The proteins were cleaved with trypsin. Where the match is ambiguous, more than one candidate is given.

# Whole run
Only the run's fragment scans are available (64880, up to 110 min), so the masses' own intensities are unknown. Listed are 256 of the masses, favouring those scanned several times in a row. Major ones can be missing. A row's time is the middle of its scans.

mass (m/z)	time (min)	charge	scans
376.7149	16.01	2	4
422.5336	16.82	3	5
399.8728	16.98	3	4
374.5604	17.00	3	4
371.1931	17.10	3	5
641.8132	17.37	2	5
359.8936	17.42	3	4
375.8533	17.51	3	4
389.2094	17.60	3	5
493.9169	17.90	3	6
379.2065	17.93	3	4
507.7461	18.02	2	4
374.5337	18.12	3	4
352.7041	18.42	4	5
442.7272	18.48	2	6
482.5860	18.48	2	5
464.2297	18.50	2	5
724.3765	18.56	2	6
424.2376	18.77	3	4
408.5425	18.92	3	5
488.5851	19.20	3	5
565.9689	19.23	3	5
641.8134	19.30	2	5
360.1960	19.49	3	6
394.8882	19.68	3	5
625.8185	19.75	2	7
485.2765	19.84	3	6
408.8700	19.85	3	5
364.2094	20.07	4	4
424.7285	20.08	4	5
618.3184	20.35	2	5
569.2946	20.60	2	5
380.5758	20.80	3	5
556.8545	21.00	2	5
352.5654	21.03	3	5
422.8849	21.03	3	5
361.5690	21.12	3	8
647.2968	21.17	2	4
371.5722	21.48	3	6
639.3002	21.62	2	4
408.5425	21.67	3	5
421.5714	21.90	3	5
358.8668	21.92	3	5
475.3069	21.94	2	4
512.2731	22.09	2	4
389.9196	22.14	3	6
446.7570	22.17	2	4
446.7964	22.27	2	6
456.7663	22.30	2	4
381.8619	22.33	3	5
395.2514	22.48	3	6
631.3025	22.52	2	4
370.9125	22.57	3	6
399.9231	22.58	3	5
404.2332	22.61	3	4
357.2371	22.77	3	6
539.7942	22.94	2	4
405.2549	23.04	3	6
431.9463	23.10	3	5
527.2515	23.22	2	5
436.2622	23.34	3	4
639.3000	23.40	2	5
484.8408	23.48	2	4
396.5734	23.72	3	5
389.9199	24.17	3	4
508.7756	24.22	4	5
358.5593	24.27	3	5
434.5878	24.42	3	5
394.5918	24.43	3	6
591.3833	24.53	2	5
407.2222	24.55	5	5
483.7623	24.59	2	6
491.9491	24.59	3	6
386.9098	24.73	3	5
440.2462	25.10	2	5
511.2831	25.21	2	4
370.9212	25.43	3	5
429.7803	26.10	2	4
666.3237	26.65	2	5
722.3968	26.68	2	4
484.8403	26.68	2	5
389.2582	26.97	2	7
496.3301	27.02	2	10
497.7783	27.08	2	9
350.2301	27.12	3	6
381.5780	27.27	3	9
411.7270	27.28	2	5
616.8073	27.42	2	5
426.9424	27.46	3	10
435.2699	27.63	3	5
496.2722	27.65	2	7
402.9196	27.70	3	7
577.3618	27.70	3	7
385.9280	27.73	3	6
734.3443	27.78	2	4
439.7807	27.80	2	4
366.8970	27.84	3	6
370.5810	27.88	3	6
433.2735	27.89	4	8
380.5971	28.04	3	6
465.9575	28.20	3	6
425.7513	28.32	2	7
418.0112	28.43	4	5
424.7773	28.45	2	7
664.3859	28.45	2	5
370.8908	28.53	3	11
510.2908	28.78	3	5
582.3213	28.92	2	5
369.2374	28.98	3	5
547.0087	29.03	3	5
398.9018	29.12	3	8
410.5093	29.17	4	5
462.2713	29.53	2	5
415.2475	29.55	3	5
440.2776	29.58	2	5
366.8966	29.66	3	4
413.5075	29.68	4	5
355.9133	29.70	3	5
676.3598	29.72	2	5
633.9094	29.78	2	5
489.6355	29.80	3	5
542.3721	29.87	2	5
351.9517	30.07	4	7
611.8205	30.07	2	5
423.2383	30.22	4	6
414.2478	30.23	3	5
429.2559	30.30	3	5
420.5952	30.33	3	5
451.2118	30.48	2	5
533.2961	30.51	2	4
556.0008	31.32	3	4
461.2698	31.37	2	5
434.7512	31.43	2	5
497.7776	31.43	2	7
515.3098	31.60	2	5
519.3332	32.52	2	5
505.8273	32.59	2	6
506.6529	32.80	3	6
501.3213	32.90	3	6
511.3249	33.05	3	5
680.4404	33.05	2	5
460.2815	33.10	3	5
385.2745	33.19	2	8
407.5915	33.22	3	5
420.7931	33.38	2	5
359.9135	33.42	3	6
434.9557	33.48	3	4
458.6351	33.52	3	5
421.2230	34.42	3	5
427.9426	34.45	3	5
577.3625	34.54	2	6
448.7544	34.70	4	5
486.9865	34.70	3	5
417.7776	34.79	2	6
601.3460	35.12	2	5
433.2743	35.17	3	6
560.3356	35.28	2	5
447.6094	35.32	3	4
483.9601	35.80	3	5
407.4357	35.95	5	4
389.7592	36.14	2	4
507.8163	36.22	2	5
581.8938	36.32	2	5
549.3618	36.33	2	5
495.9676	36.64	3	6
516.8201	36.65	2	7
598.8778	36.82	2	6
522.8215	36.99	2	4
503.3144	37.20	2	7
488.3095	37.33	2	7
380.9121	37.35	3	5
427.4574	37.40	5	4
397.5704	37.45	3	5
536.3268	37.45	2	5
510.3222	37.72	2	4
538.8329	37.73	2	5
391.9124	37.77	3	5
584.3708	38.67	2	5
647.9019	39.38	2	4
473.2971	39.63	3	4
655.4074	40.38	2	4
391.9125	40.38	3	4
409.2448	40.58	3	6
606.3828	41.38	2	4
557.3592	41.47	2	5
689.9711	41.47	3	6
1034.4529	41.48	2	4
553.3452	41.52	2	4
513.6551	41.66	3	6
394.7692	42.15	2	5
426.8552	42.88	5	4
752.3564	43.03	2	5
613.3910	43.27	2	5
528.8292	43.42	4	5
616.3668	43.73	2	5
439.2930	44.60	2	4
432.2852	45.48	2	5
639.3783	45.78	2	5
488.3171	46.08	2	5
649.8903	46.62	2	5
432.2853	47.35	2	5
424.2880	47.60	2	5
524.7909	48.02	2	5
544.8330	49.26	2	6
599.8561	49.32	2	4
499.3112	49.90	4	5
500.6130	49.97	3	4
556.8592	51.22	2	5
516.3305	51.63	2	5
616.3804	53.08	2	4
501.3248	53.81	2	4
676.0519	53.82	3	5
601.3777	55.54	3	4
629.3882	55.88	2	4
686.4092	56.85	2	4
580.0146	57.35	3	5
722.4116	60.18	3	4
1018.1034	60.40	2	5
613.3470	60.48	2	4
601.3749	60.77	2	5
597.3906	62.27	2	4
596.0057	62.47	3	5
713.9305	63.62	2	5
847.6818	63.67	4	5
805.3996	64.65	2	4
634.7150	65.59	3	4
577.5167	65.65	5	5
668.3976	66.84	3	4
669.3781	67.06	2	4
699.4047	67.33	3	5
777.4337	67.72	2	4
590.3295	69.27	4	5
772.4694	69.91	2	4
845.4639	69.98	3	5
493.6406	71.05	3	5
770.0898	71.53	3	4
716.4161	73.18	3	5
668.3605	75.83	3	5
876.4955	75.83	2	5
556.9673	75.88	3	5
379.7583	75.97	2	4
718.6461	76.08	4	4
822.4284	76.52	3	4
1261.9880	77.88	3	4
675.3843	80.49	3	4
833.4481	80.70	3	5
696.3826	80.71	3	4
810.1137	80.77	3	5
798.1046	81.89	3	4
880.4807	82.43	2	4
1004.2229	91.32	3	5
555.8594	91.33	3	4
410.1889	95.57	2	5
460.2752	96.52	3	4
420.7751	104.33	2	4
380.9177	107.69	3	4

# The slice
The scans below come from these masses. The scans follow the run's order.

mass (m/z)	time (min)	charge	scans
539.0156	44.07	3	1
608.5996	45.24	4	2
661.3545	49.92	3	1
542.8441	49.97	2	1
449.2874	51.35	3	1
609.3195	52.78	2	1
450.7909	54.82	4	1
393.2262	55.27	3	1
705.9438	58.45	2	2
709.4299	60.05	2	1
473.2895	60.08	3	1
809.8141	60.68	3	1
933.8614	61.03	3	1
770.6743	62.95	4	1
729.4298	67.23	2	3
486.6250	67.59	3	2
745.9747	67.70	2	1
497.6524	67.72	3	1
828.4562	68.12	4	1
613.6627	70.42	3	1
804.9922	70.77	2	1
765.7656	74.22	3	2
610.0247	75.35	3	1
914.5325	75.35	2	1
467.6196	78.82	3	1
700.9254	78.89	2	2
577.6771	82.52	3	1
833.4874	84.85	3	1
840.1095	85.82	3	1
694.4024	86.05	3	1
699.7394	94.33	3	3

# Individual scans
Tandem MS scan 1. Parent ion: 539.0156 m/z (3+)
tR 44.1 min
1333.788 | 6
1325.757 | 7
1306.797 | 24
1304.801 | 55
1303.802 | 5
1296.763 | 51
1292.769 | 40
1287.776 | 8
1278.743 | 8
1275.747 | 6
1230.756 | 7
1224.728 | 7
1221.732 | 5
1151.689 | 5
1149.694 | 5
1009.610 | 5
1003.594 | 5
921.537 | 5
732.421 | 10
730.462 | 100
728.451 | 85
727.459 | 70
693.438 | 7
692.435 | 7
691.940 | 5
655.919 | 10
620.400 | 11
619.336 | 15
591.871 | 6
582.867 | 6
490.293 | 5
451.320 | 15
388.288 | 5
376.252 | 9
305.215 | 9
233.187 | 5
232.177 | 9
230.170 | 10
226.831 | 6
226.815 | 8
Assignments: 451.320 y1, 619.336 b4, 732.421 b5, 305.215 cleaved tag, 582.867 b6 2+
Putative peptide: (+304.21)-GAEGLK(+304.21)K(+304.21)
Estimated probability: 45%

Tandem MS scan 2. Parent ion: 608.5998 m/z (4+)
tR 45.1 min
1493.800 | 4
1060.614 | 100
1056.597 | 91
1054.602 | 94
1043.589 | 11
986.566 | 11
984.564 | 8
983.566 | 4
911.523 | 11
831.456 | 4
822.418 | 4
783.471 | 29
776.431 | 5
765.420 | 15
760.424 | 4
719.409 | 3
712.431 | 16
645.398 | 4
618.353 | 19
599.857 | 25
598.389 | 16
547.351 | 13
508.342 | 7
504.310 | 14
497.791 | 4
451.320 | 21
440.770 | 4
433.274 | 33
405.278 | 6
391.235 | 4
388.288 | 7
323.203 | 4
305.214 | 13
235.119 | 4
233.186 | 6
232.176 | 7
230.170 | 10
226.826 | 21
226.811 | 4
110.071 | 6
Assignments: 451.320 y1, 305.214 cleaved tag, 547.351 b2, 508.342 y2, 110.071 immonium H, 776.431 y12 2+, 760.424 y4, 391.235 b4 2+, 645.398 y3, 497.791 b6 2+, 323.203 y3 2+, 440.770 b5 2+, 719.409 y11 2+
Putative peptide: NK(+304.21)PHVNIGTIGHVDHGK(+304.21)
Estimated probability: 90%

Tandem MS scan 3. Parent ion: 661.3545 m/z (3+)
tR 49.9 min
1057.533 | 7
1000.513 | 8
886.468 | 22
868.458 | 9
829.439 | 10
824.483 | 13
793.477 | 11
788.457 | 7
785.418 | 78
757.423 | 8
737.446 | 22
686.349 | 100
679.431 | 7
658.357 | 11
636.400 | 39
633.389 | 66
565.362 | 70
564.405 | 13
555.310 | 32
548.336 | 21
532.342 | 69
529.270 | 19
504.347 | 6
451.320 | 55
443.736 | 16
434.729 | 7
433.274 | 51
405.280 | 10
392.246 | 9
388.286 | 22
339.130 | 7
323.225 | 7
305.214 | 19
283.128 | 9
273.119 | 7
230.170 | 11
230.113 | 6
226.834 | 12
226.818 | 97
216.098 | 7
Assignments: 686.349 b3, 785.418 b4, 565.362 y2, 451.320 y1, 636.400 y3, 555.310 b2, 737.446 y4, 886.468 b5, 548.336 y2-NH3, 305.214 cleaved tag, 824.483 y5, 658.357 a3, 868.458 b5-H2O, 392.246 b1, 1000.513 b6, 757.423 a4, 216.098 internal TN, 1057.533 b7, 273.119 internal TNG
Putative peptide: (+304.21)-SYMVTNGTSTANK(+304.21)
Estimated probability: 99%

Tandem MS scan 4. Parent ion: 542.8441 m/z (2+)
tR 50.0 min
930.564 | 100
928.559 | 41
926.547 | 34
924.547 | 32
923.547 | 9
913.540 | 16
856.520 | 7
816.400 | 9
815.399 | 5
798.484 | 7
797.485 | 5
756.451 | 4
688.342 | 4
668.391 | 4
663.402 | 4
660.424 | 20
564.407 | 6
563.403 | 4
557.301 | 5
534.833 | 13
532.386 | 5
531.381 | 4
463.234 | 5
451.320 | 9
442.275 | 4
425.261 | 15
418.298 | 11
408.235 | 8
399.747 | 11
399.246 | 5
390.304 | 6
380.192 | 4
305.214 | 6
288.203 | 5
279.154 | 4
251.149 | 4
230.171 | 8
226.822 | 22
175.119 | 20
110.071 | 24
Assignments: 175.119 y1, 418.298 b1, 305.214 cleaved tag, 390.304 a1, 797.485 b6, 288.203 y2, 442.275 y4
Putative peptide: (+304.21)-LPGAGPLR
Estimated probability: 70%

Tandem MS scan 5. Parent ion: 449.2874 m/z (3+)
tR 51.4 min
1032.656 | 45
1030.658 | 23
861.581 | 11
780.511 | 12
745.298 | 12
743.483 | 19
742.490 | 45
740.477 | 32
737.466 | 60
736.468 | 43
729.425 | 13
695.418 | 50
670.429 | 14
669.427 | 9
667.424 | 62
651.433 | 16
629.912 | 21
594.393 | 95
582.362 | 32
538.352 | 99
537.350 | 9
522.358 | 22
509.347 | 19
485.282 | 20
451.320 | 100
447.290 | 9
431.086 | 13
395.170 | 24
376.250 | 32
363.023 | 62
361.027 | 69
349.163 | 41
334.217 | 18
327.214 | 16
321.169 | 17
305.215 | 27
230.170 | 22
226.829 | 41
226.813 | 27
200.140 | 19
Assignments: 451.320 y1, 538.352 y2, 594.393 y8 2+, 667.424 a7, 695.418 b7, 305.215 cleaved tag, 629.912 y9 2+, 485.282 b5, 509.347 y6 2+, 651.433 y3, 327.214 internal GLR, 861.581 y5
Putative peptide: SAGLRPIISK(+304.21)
Estimated probability: 99%

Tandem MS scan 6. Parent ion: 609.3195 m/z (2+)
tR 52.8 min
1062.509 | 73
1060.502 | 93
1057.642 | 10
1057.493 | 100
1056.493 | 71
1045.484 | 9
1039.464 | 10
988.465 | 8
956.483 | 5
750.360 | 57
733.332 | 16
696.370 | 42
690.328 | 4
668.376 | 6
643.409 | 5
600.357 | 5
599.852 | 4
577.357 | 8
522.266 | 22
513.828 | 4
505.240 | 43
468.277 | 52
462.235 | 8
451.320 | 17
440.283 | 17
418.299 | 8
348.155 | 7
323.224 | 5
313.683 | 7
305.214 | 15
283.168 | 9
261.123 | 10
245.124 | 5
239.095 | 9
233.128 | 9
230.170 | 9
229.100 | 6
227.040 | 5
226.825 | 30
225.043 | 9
Assignments: 750.360 y6, 468.277 b1, 505.240 y4-NH3, 696.370 b3, 522.266 y4, 440.283 a1, 733.332 y6-NH3, 305.214 cleaved tag, 348.155 internal PYS, 668.376 a3, 245.124 y2-NH3, 956.483 b5
Putative peptide: (+304.21)-YPMPYSR
Estimated probability: 40%

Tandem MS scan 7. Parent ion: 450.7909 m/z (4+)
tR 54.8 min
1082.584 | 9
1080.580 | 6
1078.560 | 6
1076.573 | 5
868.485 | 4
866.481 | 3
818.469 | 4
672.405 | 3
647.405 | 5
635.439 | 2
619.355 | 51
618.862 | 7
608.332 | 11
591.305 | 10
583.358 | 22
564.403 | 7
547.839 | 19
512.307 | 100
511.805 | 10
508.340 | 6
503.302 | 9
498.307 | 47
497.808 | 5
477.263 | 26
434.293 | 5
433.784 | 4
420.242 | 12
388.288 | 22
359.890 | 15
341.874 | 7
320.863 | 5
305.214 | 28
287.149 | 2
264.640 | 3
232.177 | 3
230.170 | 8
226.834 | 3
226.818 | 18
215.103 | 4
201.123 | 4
Assignments: 498.307 b3 2+, 305.214 cleaved tag, 583.358 b5 2+, 547.839 b4 2+, 564.403 y2, 434.293 y1-NH3, 433.784 b2 2+, 635.439 y3
Putative peptide: (+304.21)-K(+304.21)EEVAALK(+304.21)
Estimated probability: 99%

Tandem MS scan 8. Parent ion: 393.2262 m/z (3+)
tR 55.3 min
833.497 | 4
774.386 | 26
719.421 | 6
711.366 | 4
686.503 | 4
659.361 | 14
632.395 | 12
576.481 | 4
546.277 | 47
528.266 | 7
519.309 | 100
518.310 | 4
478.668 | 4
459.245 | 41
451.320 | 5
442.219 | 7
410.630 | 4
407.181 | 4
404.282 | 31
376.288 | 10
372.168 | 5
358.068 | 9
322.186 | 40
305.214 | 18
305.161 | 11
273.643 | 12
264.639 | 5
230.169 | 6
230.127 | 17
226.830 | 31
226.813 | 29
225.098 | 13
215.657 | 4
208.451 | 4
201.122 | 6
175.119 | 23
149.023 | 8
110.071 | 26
Assignments: 519.309 b2, 546.277 y4, 404.282 b1, 774.386 y6, 175.119 y1, 305.214 cleaved tag, 659.361 y5, 632.395 b3, 273.643 y4 2+, 376.288 a1, 528.266 y4-H2O, 372.168 internal WGQ
Putative peptide: (+304.21)-VDLWGQR
Estimated probability: 60%

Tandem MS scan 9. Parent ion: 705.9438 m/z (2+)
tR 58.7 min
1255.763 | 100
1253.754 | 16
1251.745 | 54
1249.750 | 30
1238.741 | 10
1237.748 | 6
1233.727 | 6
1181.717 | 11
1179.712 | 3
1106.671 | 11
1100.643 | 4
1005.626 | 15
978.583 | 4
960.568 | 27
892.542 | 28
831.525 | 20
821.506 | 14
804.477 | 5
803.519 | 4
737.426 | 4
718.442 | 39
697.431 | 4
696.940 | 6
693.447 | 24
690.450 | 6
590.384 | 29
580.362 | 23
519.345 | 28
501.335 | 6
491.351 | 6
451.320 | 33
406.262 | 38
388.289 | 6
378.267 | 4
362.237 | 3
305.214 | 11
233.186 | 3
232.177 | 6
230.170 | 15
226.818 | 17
Assignments: 718.442 b4, 406.262 b1, 451.320 y1, 590.384 b3, 519.345 b2, 892.542 y5, 960.568 b6, 693.447 y3, 580.362 y2, 831.525 b5, 1005.626 y6, 821.506 y4, 305.214 cleaved tag, 501.335 b2-H2O, 696.940 precursor-H2O 2+, 690.450 a4, 491.351 a2, 804.477 y4-NH3, 697.431 precursor-NH3 2+, 378.267 a1
Putative peptide: (+304.21)-TIAQLEK(+304.21)
Estimated probability: 99%

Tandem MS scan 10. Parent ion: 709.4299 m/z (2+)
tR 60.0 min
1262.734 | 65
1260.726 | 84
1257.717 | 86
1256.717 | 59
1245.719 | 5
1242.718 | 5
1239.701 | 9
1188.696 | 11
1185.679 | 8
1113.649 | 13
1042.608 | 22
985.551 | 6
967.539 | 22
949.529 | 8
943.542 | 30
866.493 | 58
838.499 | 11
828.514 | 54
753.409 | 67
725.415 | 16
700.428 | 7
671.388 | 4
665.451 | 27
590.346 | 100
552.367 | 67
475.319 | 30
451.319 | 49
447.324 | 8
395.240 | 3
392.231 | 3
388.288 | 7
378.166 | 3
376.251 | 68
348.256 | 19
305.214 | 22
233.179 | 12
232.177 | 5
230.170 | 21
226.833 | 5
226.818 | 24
Assignments: 590.346 b3, 376.251 b1, 552.367 y2, 753.409 b4, 866.493 b5, 828.514 y4, 451.319 y1, 475.319 b2, 943.542 y5, 665.451 y3, 305.214 cleaved tag, 1042.608 y6, 967.539 b6, 348.256 a1, 725.415 a4, 838.499 a5, 447.324 a2, 949.529 b6-H2O, 700.428 precursor-H2O 2+, 378.166 internal VDY
Putative peptide: (+304.21)-AVDYITK(+304.21)
Estimated probability: 99%

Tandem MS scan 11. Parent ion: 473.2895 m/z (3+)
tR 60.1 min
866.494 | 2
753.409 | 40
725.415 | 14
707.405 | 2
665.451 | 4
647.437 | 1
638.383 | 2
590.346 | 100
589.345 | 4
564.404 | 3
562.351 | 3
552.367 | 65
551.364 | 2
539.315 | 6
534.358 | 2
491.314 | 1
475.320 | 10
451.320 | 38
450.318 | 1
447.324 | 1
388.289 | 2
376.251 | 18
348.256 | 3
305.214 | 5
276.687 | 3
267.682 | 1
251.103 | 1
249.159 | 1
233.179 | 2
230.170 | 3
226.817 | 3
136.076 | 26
The same neutral mass as scan 10, at another charge and at about the same time. Shared peaks include that scan's b1, b2, b3, b4, b5, y1, y2 and y3.
Assignments: 590.346 b3, 552.367 y2, 753.409 b4, 451.320 y1, 136.076 immonium Y, 376.251 b1, 725.415 a4, 475.320 b2, 305.214 cleaved tag, 665.451 y3, 348.256 a1, 276.687 y2 2+, 562.351 a3, 534.358 y2-H2O, 866.494 b5, 647.437 y3-H2O, 447.324 a2, 267.682 y2-H2O 2+
Putative peptide: (+304.21)-AVDYITK(+304.21)
Estimated probability: 99%

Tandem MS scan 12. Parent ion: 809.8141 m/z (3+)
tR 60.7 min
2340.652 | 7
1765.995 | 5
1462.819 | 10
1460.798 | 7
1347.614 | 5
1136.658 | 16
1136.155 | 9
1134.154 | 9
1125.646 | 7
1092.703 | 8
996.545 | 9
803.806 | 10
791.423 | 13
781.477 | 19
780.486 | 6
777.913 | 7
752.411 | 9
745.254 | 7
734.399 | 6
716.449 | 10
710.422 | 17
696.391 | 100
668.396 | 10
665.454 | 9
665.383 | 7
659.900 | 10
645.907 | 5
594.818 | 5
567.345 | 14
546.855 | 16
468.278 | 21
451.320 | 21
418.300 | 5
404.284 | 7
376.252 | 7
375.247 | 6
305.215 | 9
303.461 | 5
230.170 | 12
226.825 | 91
Assignments: 451.320 y1, 546.855 b4 2+, 659.900 b6 2+, 716.449 b7 2+, 803.806 precursor-H2O 3+, 305.215 cleaved tag, 996.545 y6, 665.454 y3, 1092.703 b4, 780.486 y4, 418.300 b1
Putative peptide: (+304.21)-LK(+304.21)NQPELSEDTIK(+304.21)
Estimated probability: 99%

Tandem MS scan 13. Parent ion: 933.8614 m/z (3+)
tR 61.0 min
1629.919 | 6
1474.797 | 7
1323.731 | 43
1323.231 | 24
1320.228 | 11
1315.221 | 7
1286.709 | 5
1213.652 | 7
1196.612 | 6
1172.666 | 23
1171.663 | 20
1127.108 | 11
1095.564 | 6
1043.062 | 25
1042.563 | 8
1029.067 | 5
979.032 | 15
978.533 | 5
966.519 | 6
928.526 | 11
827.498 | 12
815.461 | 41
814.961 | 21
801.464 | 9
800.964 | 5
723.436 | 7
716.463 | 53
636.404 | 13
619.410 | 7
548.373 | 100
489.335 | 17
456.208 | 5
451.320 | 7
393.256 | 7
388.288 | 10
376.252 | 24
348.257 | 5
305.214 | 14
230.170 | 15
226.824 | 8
Assignments: 548.373 y2, 716.463 y4, 815.461 b10 2+ iso1, 376.252 b1, 1172.666 y8 iso1, 814.961 b10 2+, 1171.663 y8, 489.335 b2, 305.214 cleaved tag, 636.404 b3, 827.498 y5-NH3, 1042.563 b14 2+, 619.410 y3, 723.436 b4, 451.320 y1, 1095.564 b8, 1196.612 b9, 966.519 b7, 978.533 b13 2+, 348.257 a1, 456.208 internal PTEQ
Putative peptide: (+304.21)-ALFSGGEETK(+304.21)PTEQPAPK(+304.21)
Estimated probability: 99%

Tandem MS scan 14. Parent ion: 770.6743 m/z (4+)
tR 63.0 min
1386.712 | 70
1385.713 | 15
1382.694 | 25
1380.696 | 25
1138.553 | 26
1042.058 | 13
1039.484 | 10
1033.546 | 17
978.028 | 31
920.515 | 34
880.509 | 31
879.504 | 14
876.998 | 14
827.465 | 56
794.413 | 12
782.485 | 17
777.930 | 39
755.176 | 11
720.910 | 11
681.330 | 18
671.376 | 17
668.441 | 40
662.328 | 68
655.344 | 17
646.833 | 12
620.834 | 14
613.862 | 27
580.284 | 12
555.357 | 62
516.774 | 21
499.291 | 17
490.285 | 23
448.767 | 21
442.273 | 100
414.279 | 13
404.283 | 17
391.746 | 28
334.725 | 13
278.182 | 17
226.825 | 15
Assignments: 442.273 b1, 555.357 b2, 827.465 y12 2+, 668.441 b3, 777.930 y11 2+, 920.515 y14 2+, 978.028 y15 2+, 391.746 b4 2+, 613.862 y8 2+, 490.285 b6-H2O 2+, 448.767 b5 2+, 681.330 y6, 655.344 b9-H2O 2+, 671.376 y9 2+, 782.485 b4, 278.182 b2 2+, 1033.546 y16-NH3 2+, 499.291 b6 2+, 876.998 y13 2+, 620.834 b8 2+, 879.504 b5-NH3, 334.725 b3 2+, 414.279 a1, 1042.058 y16 2+, 794.413 y7, 580.284 y5, 720.910 y10 2+
Putative peptide: (+304.21)-HIINNTQDSVVNVDK(+304.21)LTYAGNR
Estimated probability: 99%
Looks chimeric with: (+304.21)-VVVYDMPGTTR (2+), giving 662.328 y6, 880.509 b5, 1039.484 y9, 1138.553 y10

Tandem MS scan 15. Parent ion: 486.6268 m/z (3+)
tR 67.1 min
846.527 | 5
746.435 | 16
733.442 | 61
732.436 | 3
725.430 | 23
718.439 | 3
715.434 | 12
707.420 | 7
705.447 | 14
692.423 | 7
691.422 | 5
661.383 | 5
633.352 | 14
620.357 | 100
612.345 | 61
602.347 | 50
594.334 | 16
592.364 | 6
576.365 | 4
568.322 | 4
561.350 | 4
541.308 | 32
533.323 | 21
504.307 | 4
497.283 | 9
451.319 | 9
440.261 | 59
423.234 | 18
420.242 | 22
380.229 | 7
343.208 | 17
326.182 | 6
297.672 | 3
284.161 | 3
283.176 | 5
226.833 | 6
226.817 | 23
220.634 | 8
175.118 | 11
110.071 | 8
Assignments: 620.357 b3, 733.442 b4, 612.345 y6, 440.261 y4, 602.347 b3-H2O, 541.308 y5, 725.430 y7, 420.242 b1, 533.323 b2, 423.234 y4-NH3, 343.208 y3, 594.334 y6-H2O, 705.447 a4, 715.434 b4-H2O, 175.118 y1, 220.634 y4 2+, 707.420 y7-H2O, 592.364 a3, 326.182 y3-NH3, 846.527 b5, 297.672 y6-H2O 2+
Putative peptide: (+304.21)-DLSIIATPPAR
Estimated probability: 99%

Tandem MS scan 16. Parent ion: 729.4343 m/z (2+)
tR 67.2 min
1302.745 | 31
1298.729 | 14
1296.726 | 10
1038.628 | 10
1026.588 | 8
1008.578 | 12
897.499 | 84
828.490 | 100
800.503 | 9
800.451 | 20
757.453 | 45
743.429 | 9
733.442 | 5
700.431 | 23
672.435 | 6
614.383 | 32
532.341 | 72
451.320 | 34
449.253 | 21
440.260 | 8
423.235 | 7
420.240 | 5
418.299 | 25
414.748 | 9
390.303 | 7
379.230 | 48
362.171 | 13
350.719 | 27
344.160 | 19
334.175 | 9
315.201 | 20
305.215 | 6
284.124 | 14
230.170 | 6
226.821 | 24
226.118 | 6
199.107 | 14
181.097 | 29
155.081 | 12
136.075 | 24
The same neutral mass as scan 15, in a different charge state and at about the same time. Shared peaks include scan 15's b1, b4 and y4.
Assignments: 1038.628 y10, 440.260 y4, 423.235 y4-NH3, 305.215 cleaved tag, 733.442 b4, 420.240 b1
Putative peptide: (+304.21)-DLSIIATPPAR
Estimated probability: 90%
Looks chimeric with: (+304.21)-INPAGAPTYVPGEYK(+304.21) (3+), giving 451.320 y1, 532.341 b2, 614.383 y2, 700.431 b4, 743.429 y3, 757.453 b5, 800.451 y4, 828.490 b6, 897.499 y5, 1026.588 b8

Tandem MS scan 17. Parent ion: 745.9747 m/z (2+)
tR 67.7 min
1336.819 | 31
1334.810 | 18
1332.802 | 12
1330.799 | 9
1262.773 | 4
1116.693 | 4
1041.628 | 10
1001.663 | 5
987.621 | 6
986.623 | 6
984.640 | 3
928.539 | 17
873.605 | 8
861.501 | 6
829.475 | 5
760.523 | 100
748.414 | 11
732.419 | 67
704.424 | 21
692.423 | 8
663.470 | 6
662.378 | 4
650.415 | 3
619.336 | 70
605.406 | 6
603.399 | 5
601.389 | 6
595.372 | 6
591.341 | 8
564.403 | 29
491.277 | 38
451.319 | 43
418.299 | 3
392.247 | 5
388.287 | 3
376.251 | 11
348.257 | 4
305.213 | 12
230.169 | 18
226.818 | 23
Assignments: 451.319 y1, 564.403 y2, 305.213 cleaved tag, 987.621 y6 iso1, 663.470 y3, 986.623 y6, 392.247 b1
Putative peptide: (+304.21)-SLPPEVLK(+304.21)
Estimated probability: 85%
Looks chimeric with: (+304.21)-IAGSDIM(+15.99)MSDAMPSGK(+304.21) (3+), giving 595.372 y3, 692.423 y4, 748.414 b5, 861.501 b6

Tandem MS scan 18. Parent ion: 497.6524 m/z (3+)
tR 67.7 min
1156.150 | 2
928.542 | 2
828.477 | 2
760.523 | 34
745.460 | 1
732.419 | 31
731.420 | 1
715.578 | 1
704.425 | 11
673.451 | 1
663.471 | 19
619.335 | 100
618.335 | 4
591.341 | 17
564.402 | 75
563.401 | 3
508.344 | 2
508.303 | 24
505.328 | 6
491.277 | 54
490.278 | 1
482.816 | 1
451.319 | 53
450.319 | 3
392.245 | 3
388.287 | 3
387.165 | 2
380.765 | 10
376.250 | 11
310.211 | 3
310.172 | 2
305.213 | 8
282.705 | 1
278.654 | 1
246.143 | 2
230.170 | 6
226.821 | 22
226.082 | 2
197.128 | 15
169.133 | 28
Same neutral mass as scan 17, at another charge and at about the same time. Recurring here: that scan's b1, y1, y2 and y3.
Assignments: 564.402 y2, 451.319 y1, 663.471 y3, 305.213 cleaved tag, 505.328 b2, 392.245 b1, 828.477 b5, 282.705 y2 2+
Putative peptide: (+304.21)-SLPPEVLK(+304.21)
Estimated probability: 60%
Other contenders: (+304.21)-SLPEPVLK(+304.21) [40%]
The order of two neighbouring residues is in doubt.

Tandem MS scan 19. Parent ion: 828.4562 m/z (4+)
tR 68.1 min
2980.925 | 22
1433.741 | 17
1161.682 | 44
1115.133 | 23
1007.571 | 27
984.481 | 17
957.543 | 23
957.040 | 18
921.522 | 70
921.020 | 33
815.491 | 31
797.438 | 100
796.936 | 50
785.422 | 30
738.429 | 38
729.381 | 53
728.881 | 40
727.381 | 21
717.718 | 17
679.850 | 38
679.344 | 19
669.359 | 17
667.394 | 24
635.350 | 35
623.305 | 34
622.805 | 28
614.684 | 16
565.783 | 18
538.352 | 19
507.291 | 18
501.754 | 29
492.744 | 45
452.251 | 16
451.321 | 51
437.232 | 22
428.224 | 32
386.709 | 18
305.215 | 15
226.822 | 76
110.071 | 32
Assignments: 729.381 b11 2+ iso1, 451.321 y1, 492.744 b6-H2O 2+, 1161.682 y8, 728.881 b11 2+, 738.429 y4, 635.350 b3, 623.305 b9 2+ iso1, 110.071 immonium H, 428.224 b5-H2O 2+, 785.422 b12 2+, 501.754 b6 2+, 622.805 b9 2+, 667.394 y3, 437.232 b5 2+, 538.352 y2, 679.344 b10 2+, 565.783 b7 2+, 386.709 b4 2+, 507.291 b2, 984.481 b6-H2O, 305.215 cleaved tag
Putative peptide: (+304.21)-MAQHTEQGGIVILTTHQPLNVAESK(+304.21)
Estimated probability: 99%

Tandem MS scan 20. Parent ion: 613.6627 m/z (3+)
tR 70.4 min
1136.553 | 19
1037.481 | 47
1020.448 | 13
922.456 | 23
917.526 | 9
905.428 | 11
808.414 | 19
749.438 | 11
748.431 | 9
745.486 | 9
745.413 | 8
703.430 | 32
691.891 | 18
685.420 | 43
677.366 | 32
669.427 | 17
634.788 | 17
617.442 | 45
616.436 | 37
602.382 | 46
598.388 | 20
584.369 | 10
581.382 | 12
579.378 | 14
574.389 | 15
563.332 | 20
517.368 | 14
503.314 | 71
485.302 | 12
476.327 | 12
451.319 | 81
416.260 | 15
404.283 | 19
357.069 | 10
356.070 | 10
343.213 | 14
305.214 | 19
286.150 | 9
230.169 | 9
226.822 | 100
Assignments: 503.314 b2, 1037.481 y8, 602.382 b3, 685.420 b4-H2O, 703.430 b4, 677.366 y5, 922.456 y7, 563.332 y4, 1136.553 y9, 808.414 y6, 305.214 cleaved tag, 416.260 y3, 574.389 a3, 1020.448 y8-NH3, 485.302 b2-H2O, 905.428 y7-NH3, 584.369 b3-H2O, 286.150 y2-NH3, 917.526 b6
Putative peptide: (+304.21)-PTVTVDNMNFIQR
Estimated probability: 99%

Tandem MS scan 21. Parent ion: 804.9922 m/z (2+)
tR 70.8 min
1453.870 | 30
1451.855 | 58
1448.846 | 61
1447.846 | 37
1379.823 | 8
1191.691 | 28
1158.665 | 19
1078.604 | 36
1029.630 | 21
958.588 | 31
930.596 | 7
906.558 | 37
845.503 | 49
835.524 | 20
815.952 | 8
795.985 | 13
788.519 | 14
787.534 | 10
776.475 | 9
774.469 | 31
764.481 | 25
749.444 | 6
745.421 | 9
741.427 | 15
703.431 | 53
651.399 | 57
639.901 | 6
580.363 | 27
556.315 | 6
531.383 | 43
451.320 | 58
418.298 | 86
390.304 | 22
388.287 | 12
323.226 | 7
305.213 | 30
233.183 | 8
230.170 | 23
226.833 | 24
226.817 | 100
Assignments: 418.298 b1, 451.320 y1, 651.399 y3, 703.431 b4, 845.503 b6, 531.383 b2, 906.558 y6, 1078.604 y8, 958.588 b7, 774.469 b5, 305.213 cleaved tag, 1191.691 y9, 580.363 y2, 764.481 y4, 390.304 a1, 1029.630 b8, 835.524 y5, 1158.665 b9, 795.985 precursor-H2O 2+, 930.596 a7
Putative peptide: (+304.21)-LIGDAALAEK(+304.21)
Estimated probability: 99%

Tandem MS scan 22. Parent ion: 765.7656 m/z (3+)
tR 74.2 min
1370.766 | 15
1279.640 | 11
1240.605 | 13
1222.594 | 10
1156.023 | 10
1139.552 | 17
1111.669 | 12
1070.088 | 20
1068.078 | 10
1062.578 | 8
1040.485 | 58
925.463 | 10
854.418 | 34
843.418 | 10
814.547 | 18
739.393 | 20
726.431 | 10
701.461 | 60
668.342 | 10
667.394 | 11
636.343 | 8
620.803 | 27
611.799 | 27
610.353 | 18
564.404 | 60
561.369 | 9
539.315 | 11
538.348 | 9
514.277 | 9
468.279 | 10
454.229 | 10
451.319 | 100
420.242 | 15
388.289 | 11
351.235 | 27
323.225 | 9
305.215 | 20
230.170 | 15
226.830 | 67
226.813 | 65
Assignments: 451.319 y1, 701.461 y3, 564.404 y2, 1040.485 b7, 854.418 b5, 351.235 y3 2+, 305.215 cleaved tag, 739.393 b4, 610.353 b3, 814.547 y4, 1139.552 b8, 1240.605 b9, 539.315 b2, 468.279 b1, 1222.594 b9-H2O, 925.463 b6
Putative peptide: (+304.21)-YAAEDADVTLQLHLK(+304.21)
Estimated probability: 99%

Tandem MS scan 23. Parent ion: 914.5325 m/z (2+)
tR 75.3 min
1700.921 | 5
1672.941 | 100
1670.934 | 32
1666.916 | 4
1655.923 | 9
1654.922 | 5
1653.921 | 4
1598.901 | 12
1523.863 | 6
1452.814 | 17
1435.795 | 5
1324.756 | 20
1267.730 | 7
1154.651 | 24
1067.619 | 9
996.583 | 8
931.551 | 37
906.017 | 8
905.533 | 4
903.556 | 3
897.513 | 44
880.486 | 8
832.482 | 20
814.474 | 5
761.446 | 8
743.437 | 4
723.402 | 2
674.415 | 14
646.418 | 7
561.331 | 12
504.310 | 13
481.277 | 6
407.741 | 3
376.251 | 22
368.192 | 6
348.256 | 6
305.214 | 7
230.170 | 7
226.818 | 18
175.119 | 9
Assignments: 897.513 y8, 931.551 b7, 1154.651 y11, 376.251 b1, 832.482 b6, 1324.756 y13, 1452.814 y14, 674.415 b4, 504.310 b2, 561.331 b3, 175.119 y1, 1067.619 y10, 880.486 y8-NH3, 761.446 b5, 906.017 precursor-NH3 2+, 996.583 y9, 646.418 a4, 305.214 cleaved tag, 1267.730 y12, 348.256 a1, 368.192 internal PGVN, 481.277 internal PGVNL, 814.474 b6-H2O, 1435.795 y14-NH3, 905.533 precursor-H2O 2+, 743.437 y6, 903.556 a7
Putative peptide: (+304.21)-AQGISAVPGVNLIER
Estimated probability: 99%

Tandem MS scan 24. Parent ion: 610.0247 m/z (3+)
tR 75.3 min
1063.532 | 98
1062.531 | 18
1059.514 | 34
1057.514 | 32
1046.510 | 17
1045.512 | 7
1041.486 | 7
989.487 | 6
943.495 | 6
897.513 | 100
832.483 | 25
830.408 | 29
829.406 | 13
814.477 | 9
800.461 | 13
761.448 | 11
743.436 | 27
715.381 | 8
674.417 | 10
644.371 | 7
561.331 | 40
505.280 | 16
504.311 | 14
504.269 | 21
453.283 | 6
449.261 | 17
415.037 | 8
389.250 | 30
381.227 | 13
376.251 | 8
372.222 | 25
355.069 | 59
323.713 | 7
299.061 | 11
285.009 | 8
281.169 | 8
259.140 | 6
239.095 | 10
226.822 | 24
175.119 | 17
Same neutral mass as scan 23, at another charge and at about the same time. The peaks in common include that scan's b2, b3, b4, b5, b6, y1, y6 and y8.
Assignments: 897.513 y8, 561.331 b3, 743.436 y6, 372.222 y6 2+, 832.483 b6, 175.119 y1, 449.261 y8 2+, 504.311 b2, 800.461 y7, 761.448 b5, 674.417 b4, 814.477 b6-H2O, 376.251 b1, 644.371 y5
Putative peptide: (+304.21)-AQGISAVPGVNLIER
Estimated probability: 99%

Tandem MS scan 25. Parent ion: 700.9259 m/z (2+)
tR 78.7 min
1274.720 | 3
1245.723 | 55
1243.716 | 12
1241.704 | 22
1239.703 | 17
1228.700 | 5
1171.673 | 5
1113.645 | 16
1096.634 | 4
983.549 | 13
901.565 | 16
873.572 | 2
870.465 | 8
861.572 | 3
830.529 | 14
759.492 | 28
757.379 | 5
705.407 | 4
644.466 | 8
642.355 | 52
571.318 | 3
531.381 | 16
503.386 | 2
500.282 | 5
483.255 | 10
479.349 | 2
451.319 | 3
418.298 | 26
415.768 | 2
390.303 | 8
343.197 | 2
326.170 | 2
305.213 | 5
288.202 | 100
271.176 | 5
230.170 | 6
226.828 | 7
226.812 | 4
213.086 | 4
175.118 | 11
Assignments: 288.202 y2, 642.355 y6, 759.492 b4, 418.298 b1, 531.381 b2, 1113.645 b8, 901.565 b6, 830.529 b5, 983.549 y9, 175.118 y1, 483.255 y4-NH3, 870.465 y8, 644.466 b3, 390.303 a1, 305.213 cleaved tag, 500.282 y4, 271.176 y2-NH3, 757.379 y7, 213.086 internal PD, 571.318 y5, 326.170 internal PDL, 873.572 a6, 503.386 a2
Putative peptide: (+304.21)-LILDAAPDLR
Estimated probability: 99%

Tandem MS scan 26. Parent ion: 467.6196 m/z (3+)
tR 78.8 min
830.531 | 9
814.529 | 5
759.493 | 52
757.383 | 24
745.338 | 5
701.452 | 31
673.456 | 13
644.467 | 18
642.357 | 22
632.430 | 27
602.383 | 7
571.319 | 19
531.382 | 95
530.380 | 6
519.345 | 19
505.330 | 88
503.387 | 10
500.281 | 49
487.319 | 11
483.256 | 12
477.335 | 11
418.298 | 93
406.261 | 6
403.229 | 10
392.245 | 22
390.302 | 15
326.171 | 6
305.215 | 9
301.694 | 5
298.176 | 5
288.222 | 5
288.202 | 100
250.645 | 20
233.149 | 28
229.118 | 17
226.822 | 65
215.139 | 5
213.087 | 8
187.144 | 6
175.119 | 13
Same neutral mass as scan 25, in a different charge state and at about the same time. Shared peaks include that scan's b4, b5, y1, y2, y4, y5, y6 and y7.
Assignments: 288.202 y2, 531.382 b2, 418.298 b1, 759.493 b4, 500.281 y4, 757.383 y7, 642.357 y6, 250.645 y4 2+, 571.319 y5, 644.467 b3, 229.118 internal LD, 390.302 a1, 175.119 y1, 483.256 y4-NH3, 403.229 y3, 503.387 a2, 830.531 b5, 305.215 cleaved tag, 213.087 internal PD, 326.171 internal PDL
Putative peptide: (+304.21)-LILDAAPDLR
Estimated probability: 99%

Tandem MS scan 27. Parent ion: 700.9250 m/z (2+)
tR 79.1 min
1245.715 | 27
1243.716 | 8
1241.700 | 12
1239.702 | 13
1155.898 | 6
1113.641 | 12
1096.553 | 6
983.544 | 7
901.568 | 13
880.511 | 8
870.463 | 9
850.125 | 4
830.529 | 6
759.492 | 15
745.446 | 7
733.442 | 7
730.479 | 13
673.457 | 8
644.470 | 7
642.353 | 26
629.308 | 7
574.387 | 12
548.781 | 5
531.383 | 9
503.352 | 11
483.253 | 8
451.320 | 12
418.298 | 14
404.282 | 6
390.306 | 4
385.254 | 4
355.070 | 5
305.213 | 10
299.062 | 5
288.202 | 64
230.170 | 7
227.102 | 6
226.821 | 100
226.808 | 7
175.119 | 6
The same neutral mass as scan 26, at another charge and at about the same time. Shared peaks include scan 26's b1, b2, b3, b4, b5, y1, y2 and y6.
Assignments: 288.202 y2, 642.353 y6, 759.492 b4, 418.298 b1, 901.568 b6, 1113.641 b8, 305.213 cleaved tag, 870.463 y8, 531.383 b2, 483.253 y4-NH3, 644.470 b3, 983.544 y9, 830.529 b5, 175.119 y1, 390.306 a1
Putative peptide: (+304.21)-LILDAAPDLR
Estimated probability: 99%

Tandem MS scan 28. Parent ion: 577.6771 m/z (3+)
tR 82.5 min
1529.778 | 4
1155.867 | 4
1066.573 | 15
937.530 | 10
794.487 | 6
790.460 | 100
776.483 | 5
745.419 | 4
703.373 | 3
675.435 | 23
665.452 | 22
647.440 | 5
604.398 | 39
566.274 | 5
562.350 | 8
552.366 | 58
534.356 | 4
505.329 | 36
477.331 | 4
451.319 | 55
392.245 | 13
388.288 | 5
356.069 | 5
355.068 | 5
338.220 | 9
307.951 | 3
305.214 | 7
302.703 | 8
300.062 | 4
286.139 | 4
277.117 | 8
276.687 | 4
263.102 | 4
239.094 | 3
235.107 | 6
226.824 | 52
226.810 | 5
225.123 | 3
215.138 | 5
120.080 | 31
Assignments: 790.460 b5, 552.366 y2, 451.319 y1, 604.398 b3, 505.329 b2, 120.080 immonium F, 675.435 b4, 665.452 y3, 1066.573 b7, 392.245 b1, 937.530 b6, 277.117 internal FE, 305.214 cleaved tag, 235.107 internal DF-CO, 794.487 y4, 215.138 internal LT, 776.483 y4-H2O, 647.440 y3-H2O, 263.102 internal DF, 534.356 y2-H2O, 286.139 internal VAD, 276.687 y2 2+, 477.331 a2
Putative peptide: (+304.21)-SIVADFELTK(+304.21)
Estimated probability: 99%

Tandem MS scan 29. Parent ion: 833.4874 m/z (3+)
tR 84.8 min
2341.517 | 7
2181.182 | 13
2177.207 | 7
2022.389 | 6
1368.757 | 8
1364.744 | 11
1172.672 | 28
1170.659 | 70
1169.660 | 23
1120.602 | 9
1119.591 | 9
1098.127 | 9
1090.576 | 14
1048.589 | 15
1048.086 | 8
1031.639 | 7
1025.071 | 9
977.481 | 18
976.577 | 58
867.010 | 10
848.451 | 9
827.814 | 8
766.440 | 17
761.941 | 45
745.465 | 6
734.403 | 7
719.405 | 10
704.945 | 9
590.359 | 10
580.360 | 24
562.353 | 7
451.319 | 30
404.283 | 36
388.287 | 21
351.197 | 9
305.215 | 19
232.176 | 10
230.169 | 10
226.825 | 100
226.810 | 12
Assignments: 976.577 y5, 761.941 b7 2+, 404.283 b1, 451.319 y1, 580.360 y2, 305.215 cleaved tag, 977.481 b5, 766.440 y3, 1048.589 y11 2+ iso1, 1090.576 b6, 590.359 b2, 719.405 b3, 867.010 b9 2+, 704.945 y6 2+, 848.451 b4, 1048.086 y11 2+, 827.814 precursor-NH3 3+, 562.353 y2-H2O
Putative peptide: (+304.21)-VWEEEIK(+304.21)PLWEK(+304.21)
Estimated probability: 99%

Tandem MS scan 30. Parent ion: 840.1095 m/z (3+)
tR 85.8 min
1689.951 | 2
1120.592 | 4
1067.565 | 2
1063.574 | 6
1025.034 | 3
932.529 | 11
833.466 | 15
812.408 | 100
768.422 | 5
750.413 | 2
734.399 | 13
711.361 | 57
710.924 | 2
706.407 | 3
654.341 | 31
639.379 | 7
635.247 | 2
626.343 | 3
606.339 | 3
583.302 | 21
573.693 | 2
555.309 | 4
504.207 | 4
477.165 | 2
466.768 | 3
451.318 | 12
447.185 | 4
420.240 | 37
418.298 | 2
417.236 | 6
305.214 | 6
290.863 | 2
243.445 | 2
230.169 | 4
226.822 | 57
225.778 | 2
Assignments: 420.240 b1, 833.466 b6, 734.399 b5, 451.318 y1, 932.529 b7, 639.379 y3, 305.214 cleaved tag, 1063.574 b8, 768.422 y4, 447.185 internal PYAD, 1120.592 b9, 606.339 b3, 706.407 a5, 1067.565 y7, 750.413 y4-H2O
Putative peptide: (+304.21)-DSVGAVVMGPYADLAEGMK(+304.21)
Estimated probability: 99%

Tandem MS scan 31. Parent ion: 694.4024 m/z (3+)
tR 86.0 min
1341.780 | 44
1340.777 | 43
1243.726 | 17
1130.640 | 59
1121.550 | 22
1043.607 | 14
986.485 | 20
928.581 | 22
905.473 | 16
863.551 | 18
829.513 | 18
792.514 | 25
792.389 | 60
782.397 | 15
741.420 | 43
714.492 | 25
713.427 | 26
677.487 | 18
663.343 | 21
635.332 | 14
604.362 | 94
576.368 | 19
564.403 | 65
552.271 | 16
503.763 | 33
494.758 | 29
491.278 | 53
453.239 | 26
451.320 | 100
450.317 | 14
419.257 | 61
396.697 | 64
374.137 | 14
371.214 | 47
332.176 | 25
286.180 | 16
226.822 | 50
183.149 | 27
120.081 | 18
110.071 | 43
Assignments: 604.362 b3, 1130.640 y10, 491.278 b2, 371.214 b4 2+, 1341.780 y12 iso1, 110.071 immonium H, 1340.777 y12, 741.420 b4, 713.427 a4, 714.492 y6, 928.581 y8, 576.368 a3, 829.513 y7, 1243.726 y11, 1043.607 y9
Putative peptide: (+304.21)-GELHPLSDVDLLILSR
Estimated probability: 99%
Looks chimeric with: (+304.21)-NPM(+15.99)ELTDVADLLK(+304.21) (3+), giving 451.320 y1, 564.403 y2, 663.343 b3, 677.487 y3, 792.389 b4, 792.514 y4, 863.551 y5, 905.473 b5, 1121.550 b7

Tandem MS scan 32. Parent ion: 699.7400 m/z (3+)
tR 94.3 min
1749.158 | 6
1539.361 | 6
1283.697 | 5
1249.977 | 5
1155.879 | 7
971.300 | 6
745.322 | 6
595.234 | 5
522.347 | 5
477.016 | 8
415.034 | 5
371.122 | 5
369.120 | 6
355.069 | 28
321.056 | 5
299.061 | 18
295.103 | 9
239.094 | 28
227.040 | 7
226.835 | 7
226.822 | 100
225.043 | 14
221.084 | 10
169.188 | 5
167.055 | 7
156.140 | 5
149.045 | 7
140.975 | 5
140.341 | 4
Assignments: -
Putative peptide: unassigned

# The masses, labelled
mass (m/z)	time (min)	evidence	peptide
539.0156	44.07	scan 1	(+304.21)-GAEGLK(+304.21)K(+304.21) (only a guess)
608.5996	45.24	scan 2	NK(+304.21)PHVNIGTIGHVDHGK(+304.21)
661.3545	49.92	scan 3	(+304.21)-SYMVTNGTSTANK(+304.21)
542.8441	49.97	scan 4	(+304.21)-LPGAGPLR (uncertain)
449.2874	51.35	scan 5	SAGLRPIISK(+304.21)
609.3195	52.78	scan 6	(+304.21)-YPMPYSR (only a guess)
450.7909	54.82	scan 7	(+304.21)-K(+304.21)EEVAALK(+304.21)
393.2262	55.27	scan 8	(+304.21)-VDLWGQR (uncertain)
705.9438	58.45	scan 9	(+304.21)-TIAQLEK(+304.21)
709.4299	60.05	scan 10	(+304.21)-AVDYITK(+304.21)
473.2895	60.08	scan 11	(+304.21)-AVDYITK(+304.21)
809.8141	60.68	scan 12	(+304.21)-LK(+304.21)NQPELSEDTIK(+304.21)
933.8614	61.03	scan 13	(+304.21)-ALFSGGEETK(+304.21)PTEQPAPK(+304.21)
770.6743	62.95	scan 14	(+304.21)-HIINNTQDSVVNVDK(+304.21)LTYAGNR
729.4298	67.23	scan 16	(+304.21)-DLSIIATPPAR
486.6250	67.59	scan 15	(+304.21)-DLSIIATPPAR
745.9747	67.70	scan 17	(+304.21)-SLPPEVLK(+304.21)
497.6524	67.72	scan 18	(+304.21)-SLPPEVLK(+304.21) (uncertain)
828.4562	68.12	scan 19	(+304.21)-MAQHTEQGGIVILTTHQPLNVAESK(+304.21)
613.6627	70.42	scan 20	(+304.21)-PTVTVDNMNFIQR
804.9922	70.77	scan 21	(+304.21)-LIGDAALAEK(+304.21)
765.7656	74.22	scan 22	(+304.21)-YAAEDADVTLQLHLK(+304.21)
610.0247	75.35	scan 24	(+304.21)-AQGISAVPGVNLIER
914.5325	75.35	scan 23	(+304.21)-AQGISAVPGVNLIER
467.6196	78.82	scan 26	(+304.21)-LILDAAPDLR
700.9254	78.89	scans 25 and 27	(+304.21)-LILDAAPDLR
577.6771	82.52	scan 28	(+304.21)-SIVADFELTK(+304.21)
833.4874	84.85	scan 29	(+304.21)-VWEEEIK(+304.21)PLWEK(+304.21)
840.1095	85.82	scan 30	(+304.21)-DSVGAVVMGPYADLAEGMK(+304.21)
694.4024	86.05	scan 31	(+304.21)-GELHPLSDVDLLILSR
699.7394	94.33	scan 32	unlabelled